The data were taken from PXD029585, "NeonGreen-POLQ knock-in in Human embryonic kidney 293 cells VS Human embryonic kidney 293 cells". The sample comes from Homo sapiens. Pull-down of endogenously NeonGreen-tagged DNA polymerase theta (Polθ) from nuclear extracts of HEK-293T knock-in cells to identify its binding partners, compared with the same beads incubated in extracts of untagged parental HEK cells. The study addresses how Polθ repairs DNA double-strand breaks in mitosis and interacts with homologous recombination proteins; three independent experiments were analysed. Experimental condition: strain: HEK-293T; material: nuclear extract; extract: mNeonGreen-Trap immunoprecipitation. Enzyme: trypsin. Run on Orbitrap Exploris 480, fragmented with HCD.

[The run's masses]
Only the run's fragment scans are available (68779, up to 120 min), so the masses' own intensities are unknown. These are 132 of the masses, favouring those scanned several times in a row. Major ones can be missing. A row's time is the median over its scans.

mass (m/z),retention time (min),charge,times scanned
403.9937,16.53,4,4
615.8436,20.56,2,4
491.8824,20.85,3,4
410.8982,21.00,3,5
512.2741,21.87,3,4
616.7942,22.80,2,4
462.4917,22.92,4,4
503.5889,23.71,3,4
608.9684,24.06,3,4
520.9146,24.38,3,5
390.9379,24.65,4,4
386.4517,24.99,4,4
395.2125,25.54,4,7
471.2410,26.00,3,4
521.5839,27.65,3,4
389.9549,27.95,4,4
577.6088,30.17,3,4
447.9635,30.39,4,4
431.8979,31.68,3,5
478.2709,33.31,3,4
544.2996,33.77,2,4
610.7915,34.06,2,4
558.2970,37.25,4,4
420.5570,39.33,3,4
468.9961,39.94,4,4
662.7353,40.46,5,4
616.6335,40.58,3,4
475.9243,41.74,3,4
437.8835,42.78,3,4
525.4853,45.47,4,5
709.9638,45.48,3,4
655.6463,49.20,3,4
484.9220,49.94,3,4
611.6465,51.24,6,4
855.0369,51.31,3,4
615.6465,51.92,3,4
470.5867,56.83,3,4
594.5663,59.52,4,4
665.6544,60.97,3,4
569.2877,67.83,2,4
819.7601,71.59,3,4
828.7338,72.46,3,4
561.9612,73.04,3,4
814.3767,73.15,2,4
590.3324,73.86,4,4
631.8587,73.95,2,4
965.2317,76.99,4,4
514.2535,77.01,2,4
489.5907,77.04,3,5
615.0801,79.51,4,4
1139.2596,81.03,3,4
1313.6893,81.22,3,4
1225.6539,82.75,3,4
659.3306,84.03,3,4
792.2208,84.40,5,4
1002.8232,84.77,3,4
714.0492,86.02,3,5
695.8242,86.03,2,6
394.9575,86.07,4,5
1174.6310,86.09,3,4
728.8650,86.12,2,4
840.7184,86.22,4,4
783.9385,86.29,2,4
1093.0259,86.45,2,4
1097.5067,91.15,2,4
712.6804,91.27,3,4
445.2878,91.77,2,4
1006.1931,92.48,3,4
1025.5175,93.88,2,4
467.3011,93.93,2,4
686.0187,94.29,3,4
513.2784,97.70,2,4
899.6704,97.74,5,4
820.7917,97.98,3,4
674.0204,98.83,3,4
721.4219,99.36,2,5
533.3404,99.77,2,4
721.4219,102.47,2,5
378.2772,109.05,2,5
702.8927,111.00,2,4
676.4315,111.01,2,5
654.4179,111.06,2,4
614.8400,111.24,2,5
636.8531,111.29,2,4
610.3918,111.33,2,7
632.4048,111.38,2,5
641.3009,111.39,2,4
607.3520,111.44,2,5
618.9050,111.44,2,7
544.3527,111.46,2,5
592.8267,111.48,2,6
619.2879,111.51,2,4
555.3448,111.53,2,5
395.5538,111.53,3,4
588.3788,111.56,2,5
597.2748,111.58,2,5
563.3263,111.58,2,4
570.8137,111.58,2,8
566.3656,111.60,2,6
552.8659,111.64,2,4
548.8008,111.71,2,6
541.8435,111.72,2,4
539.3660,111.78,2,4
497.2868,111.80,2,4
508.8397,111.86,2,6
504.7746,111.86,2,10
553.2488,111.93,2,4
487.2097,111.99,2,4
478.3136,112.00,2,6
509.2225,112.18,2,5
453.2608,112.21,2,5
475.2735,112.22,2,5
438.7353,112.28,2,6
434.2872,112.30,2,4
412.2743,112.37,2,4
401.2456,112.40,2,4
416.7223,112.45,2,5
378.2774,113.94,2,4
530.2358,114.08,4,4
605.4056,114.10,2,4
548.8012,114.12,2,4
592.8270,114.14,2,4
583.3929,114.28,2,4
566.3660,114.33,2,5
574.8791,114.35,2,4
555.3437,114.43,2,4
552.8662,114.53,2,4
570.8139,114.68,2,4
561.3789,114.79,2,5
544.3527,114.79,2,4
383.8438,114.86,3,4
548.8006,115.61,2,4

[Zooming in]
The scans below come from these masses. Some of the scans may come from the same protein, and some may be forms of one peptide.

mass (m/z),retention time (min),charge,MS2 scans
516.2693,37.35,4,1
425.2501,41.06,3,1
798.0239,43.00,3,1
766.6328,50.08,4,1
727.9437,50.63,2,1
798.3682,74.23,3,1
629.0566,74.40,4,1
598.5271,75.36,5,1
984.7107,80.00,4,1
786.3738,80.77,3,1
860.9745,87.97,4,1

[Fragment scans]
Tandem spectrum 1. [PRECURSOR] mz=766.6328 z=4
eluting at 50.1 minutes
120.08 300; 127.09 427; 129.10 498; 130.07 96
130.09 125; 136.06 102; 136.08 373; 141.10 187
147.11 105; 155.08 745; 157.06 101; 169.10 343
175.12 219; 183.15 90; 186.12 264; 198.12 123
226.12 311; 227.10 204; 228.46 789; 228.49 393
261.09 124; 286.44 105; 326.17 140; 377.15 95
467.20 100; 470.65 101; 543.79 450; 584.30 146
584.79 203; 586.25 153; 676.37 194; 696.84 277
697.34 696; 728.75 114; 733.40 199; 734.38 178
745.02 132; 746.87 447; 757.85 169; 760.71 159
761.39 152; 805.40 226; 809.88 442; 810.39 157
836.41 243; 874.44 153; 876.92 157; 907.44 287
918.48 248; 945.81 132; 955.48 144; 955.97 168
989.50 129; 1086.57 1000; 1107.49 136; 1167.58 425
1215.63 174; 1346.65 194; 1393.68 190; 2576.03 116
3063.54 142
Peaks accounted for: 127.09 = a2 | 129.10 = y1-H2O | 130.09 = y1-NH3 | 147.11 = y1 | 155.08 = b2 | 186.12 = y2-H2O | 198.12 = a3 | 226.12 = b3 | 326.17 = int. PEV | 543.79 = y11++ | 586.25 = int. PEVME | 676.37 = y7 | 696.84 = b15++ | 805.40 = y8 | 809.88 = b17++ | 836.41 = y16++ | 918.48 = y9 | 1086.57 = y11 | 1215.63 = y12 | 1346.65 = y13
Interpretation: GPAPAGEQLRGATGEPEVMEPALEGTGKEGK [90%]
Protein: Nucleolar protein 6 (NOL6, Q9H6R4)

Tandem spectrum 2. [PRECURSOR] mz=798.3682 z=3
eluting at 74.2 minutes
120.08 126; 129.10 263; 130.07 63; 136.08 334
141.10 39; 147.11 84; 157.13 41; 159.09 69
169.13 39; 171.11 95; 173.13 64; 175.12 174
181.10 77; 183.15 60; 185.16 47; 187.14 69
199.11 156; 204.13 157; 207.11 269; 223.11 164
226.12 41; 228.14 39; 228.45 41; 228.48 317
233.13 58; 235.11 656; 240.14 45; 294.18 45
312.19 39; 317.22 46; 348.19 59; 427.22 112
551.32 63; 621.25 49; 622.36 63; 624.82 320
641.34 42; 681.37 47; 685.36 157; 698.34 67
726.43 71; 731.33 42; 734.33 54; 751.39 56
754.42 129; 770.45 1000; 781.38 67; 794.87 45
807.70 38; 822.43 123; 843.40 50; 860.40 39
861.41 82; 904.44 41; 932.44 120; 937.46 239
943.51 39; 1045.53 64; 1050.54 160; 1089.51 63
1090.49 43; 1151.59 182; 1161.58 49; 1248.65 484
Peaks accounted for: none made
Interpretation: unknown
Some peaks fit a peptide that may have been co-isolated: YAIPTIDAEAYAIGK, charge 2, m/z 798.42; its peaks: 147.11 = y1 | 204.13 = y2 | 235.11 = b2 | 317.22 = y3 | 348.19 = b3 | 551.32 = y5 | 937.46 = y9 | 1050.54 = y10 | 1151.59 = y11 | 1248.65 = y12

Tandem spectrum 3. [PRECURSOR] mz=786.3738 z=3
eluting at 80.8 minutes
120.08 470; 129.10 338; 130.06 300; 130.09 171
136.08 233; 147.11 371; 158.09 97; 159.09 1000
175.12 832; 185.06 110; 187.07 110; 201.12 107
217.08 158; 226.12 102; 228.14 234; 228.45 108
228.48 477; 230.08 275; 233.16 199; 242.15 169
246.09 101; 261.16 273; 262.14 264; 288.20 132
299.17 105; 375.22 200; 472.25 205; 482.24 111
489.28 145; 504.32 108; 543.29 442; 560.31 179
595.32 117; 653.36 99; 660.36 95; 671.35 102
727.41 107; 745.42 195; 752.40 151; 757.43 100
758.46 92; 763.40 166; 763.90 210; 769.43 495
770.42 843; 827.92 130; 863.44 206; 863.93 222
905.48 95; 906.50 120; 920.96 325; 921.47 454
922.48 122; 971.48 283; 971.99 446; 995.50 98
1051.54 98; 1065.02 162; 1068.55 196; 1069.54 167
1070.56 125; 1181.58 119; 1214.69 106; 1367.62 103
Peaks accounted for: 129.10 = y1-H2O | 130.09 = y1-NH3 | 136.08 = immonium Y | 147.11 = y1 | 159.09 = immonium W | 230.08 = b2 | 262.14 = y2 | 375.22 = y3 | 653.36 = y11++ | 660.36 = y6 | 763.40 = y13++ | 763.90 = y13++ M+1 | 827.92 = y14++ | 863.44 = y15++ | 920.96 = y16++ | 921.47 = y16++ M+1 | 971.48 = y17++ | 971.99 = y17++ M+1
Interpretation: DNWTDAEGYYRVNIGEVLDK [99%]
Protein: Serine/threonine-protein kinase PRP4 homolog (PRP4K, Q13523)

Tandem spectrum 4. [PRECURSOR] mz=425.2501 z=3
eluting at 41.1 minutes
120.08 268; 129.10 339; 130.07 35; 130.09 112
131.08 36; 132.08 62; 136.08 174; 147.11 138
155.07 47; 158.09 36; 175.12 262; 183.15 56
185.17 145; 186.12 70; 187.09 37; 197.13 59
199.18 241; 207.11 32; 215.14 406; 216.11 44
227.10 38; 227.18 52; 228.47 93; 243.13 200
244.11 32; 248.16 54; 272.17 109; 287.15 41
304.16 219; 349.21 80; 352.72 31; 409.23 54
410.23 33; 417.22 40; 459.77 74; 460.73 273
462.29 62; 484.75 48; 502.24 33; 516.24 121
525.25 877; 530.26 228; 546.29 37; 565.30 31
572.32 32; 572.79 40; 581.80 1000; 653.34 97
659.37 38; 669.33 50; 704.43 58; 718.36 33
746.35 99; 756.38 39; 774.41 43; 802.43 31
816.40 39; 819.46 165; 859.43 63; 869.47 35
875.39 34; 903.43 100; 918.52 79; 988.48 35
Peaks accounted for: 129.10 = y1-H2O | 130.09 = y1-NH3 | 147.11 = y1 | 215.14 = a2 | 243.13 = b2 | 248.16 = y2 | 349.21 = y3 | 352.72 = y6++ | 410.23 = y7++ | 459.77 = y8++ | 462.29 = y4 | 572.32 = y10-NH3++ | 704.43 = y6 | 802.43 = y7-NH3 | 819.46 = y7 | 918.52 = y8
Interpretation: LELVDNKITTK [99%]
Protein: Serine/threonine-protein kinase PRP4 homolog (PRP4K, Q13523)

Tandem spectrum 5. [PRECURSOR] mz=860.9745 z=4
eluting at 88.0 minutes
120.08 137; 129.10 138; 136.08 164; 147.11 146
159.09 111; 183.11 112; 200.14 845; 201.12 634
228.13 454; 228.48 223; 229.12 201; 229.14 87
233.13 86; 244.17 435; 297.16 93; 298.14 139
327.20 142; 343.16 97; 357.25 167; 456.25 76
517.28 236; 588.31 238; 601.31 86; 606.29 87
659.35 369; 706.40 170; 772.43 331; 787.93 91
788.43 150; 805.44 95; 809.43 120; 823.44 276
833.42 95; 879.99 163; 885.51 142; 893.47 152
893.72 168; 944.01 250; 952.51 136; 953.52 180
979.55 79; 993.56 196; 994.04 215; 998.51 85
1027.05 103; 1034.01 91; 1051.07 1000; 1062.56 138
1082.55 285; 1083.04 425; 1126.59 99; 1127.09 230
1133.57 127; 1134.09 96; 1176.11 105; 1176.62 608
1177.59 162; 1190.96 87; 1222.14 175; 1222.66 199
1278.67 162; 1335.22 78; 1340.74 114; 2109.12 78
Peaks accounted for: 120.08 = immonium F | 129.10 = y1-H2O | 136.08 = immonium Y | 147.11 = y1 | 200.14 = y2-H2O | 201.12 = y2-NH3 | 298.14 = int. APE | 343.16 = int. QVD | 456.25 = int. LQVD | 517.28 = y7 | 588.31 = y8 | 659.35 = y9 | 706.40 = b12++ | 772.43 = y10 | 787.93 = b13++ | 788.43 = b13++ M+1 | 823.44 = b14++ | 879.99 = b15++ | 885.51 = y11 | 944.01 = b16++ | 993.56 = b17++ | 1051.07 = b18++ | 1134.09 = b20-H2O++ | 1222.14 = b22++ | 1278.67 = b23++ | 1335.22 = b24++ | 1340.74 = y16
Interpretation: RAPELYRAPFPLYALQVDPSTGLLIAAGGGGAAK [90%]
Protein: Guanine nucleotide-exchange factor SEC12 (PREB, Q9HCU5)

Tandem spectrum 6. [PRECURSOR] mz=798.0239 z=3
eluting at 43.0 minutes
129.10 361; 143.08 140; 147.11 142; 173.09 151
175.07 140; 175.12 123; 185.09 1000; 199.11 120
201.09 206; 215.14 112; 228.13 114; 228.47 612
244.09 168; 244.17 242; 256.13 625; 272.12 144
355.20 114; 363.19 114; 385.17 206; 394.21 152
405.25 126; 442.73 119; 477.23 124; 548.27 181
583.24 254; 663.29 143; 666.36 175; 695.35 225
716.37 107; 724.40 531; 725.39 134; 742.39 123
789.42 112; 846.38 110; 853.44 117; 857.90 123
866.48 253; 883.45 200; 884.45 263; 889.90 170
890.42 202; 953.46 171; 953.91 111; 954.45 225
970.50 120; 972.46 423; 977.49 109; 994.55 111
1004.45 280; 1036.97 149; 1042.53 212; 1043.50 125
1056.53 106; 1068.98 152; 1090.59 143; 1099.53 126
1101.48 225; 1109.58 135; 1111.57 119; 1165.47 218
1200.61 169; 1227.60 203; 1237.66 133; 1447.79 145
Peaks accounted for: 129.10 = y1-H2O | 147.11 = y1 | 173.09 = y3-H2O++ | 185.09 = b2 | 228.13 = a3 | 256.13 = b3 | 272.12 = int. AAE | 363.19 = y3 | 385.17 = b4 | 477.23 = y4 | 548.27 = y5 | 583.24 = y10++ | 663.29 = y6 | 846.38 = y14++ | 857.90 = y15-CH4SO++ | 889.90 = y15++ | 953.46 = b9-NH3 | 970.50 = b9 | 1004.45 = y17++ | 1036.97 = y18-CH4SO++ | 1068.98 = y18++ | 1099.53 = b10 | 1101.48 = y10-CH4SO | 1165.47 = y10 | 1227.60 = b11
Interpretation: [+42.0106]-AAAETQSLREQPEM[+15.9949]EDANSEK [99%]
Protein: Serine/threonine-protein kinase PRP4 homolog (PRP4K, Q13523)

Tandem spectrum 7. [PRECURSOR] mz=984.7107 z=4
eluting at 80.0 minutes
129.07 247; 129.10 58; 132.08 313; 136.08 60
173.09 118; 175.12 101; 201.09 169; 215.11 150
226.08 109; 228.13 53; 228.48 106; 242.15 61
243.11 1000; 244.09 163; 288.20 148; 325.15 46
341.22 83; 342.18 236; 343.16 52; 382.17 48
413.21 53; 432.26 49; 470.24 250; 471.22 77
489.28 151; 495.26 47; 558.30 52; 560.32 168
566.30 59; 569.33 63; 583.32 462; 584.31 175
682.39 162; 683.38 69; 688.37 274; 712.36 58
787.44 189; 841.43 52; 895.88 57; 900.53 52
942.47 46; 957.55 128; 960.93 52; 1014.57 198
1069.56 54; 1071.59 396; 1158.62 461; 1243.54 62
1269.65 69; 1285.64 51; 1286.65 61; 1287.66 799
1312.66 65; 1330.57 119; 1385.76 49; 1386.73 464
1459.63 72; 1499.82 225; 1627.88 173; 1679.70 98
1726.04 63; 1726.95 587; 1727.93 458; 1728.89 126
Peaks accounted for: 129.10 = y1-H2O | 136.08 = immonium Y | 173.09 = a2 | 201.09 = b2 | 413.21 = y3 | 712.36 = y6 | 960.93 = y17++ | 1243.54 = y11 | 1330.57 = y12 | 1459.63 = y13 | 1679.70 = y15
Interpretation: AELDNELMEGKVQSGMGLILQGYESGSEEEGEIHEK [60%]
Protein: Serine/threonine-protein kinase PRP4 homolog (PRP4K, Q13523), if the peptide is right

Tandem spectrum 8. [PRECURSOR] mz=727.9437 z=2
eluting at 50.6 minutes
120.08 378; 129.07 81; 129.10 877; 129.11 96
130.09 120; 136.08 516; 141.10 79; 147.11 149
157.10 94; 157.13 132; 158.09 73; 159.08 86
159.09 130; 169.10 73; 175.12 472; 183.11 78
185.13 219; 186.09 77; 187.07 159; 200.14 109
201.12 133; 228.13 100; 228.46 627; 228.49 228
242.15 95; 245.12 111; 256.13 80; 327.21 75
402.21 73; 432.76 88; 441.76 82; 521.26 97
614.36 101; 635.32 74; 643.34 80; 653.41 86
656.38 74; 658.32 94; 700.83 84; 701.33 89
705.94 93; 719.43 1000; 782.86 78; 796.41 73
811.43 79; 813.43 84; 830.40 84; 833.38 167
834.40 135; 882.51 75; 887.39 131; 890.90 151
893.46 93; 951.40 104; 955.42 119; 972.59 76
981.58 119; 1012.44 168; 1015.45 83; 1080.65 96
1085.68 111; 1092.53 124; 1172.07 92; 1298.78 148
Peaks accounted for: 129.11 = a1 | 158.09 = y1-NH3 | 175.12 = y1 | 242.15 = int. AIG | 245.12 = y2-NH3 | 327.21 = b7++ | 432.76 = b9-H2O++ | 441.76 = b9++ | 653.41 = b7 | 719.43 = precursor-NH3++ | 882.51 = b9 | 972.59 = y9 | 981.58 = b10 | 1080.65 = b11 | 1085.68 = y10 | 1298.78 = y13
Interpretation: RAAAIGITQVVISR [99%]
Protein: Sideroflexin-2 (SFXN2, Q96NB2)

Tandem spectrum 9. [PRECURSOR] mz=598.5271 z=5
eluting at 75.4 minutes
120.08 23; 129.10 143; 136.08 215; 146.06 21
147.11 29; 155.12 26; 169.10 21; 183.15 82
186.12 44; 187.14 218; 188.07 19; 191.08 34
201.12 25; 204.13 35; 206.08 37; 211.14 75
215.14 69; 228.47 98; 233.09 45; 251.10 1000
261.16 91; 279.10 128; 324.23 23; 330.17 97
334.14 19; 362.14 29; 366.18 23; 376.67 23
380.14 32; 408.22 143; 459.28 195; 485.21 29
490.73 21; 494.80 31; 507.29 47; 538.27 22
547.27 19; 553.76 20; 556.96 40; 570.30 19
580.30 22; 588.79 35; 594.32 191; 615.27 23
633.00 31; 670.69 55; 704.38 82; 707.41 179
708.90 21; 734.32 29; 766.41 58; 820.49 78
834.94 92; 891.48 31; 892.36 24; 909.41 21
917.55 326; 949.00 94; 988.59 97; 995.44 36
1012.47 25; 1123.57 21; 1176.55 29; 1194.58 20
Peaks accounted for: none made
Interpretation: not identified

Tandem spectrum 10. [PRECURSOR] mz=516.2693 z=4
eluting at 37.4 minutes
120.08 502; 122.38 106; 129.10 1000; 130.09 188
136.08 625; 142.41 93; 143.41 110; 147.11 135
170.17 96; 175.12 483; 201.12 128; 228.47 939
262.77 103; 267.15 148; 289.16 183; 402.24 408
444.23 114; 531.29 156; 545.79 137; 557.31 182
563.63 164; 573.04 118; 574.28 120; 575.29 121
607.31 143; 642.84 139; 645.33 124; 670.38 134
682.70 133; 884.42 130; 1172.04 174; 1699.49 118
Peaks accounted for: 136.08 = immonium Y | 175.12 = y1 | 201.12 = b2 | 289.16 = y2 | 402.24 = y3 | 531.29 = y4 | 557.31 = b5 | 670.38 = b6
Interpretation: LSRAELYKEPTNEELNR [90%]
Protein: Nucleolar protein 6 (NOL6, Q9H6R4)

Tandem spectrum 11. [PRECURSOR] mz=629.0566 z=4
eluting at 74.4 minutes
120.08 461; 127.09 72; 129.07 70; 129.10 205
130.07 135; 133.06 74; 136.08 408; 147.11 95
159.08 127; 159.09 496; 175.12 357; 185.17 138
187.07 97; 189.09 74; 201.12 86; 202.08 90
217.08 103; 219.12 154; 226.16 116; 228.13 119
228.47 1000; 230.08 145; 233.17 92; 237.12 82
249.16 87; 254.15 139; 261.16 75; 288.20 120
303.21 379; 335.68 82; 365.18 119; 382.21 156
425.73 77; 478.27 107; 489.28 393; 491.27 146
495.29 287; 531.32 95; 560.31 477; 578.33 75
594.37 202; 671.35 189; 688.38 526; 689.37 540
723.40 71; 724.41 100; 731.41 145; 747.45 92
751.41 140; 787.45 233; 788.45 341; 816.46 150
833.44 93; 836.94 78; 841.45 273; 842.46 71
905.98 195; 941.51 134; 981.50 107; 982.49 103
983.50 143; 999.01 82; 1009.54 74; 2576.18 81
Against scan 3, the neutral mass is about 156.10 Da heavier. Shared peaks include scan 3's b2. Moved by the same mass, divided by the ion's charge: that scan's y1 to 303.21 (y2 here), y3 to 531.32 (y4 here), y6 to 816.46 (y7 here), y11++ to 731.41 (y12++ here), y13++ to 841.45 (y14++ here).
Peaks accounted for: 136.08 = immonium Y | 159.09 = immonium W | 175.12 = y1 | 202.08 = a2 | 230.08 = b2 | 303.21 = y2 | 531.32 = y4 | 731.41 = y12++ | 816.46 = y7 | 841.45 = y14++ | 905.98 = y15++ | 941.51 = y16++ | 999.01 = y17++
Interpretation: DNWTDAEGYYRVNIGEVLDKR [99%]
Protein: Serine/threonine-protein kinase PRP4 homolog (PRP4K, Q13523)

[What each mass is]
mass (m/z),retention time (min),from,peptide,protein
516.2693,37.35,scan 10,LSRAELYKEPTNEELNR,NOL6
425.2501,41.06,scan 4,LELVDNKITTK,PRP4K
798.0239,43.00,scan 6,[+42.0106]-AAAETQSLREQPEM[+15.9949]EDANSEK,PRP4K
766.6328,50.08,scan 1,GPAPAGEQLRGATGEPEVMEPALEGTGKEGK,NOL6
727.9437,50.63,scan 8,RAAAIGITQVVISR,SFXN2
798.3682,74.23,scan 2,not assigned,-
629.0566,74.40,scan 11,DNWTDAEGYYRVNIGEVLDKR,PRP4K
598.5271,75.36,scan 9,not assigned,-
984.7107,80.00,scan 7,AELDNELMEGKVQSGMGLILQGYESGSEEEGEIHEK (uncertain),"PRP4K, if the peptide is right"
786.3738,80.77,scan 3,DNWTDAEGYYRVNIGEVLDK,PRP4K
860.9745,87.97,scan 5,RAPELYRAPFPLYALQVDPSTGLLIAAGGGGAAK,PREB

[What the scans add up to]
- Scans 1 and 10: 2 peptides of Nucleolar protein 6 (NOL6, Q9H6R4). These scans cover residues 2-32 and 55-71 of its 1146 residues.
- Scans 3, 4, 6 and 11: 4 peptides of Serine/threonine-protein kinase PRP4 homolog (PRP4K, Q13523). These scans cover residues 2-22, 171-181 and 666-686 of its 1007 residues. Scan 7 may belong here too.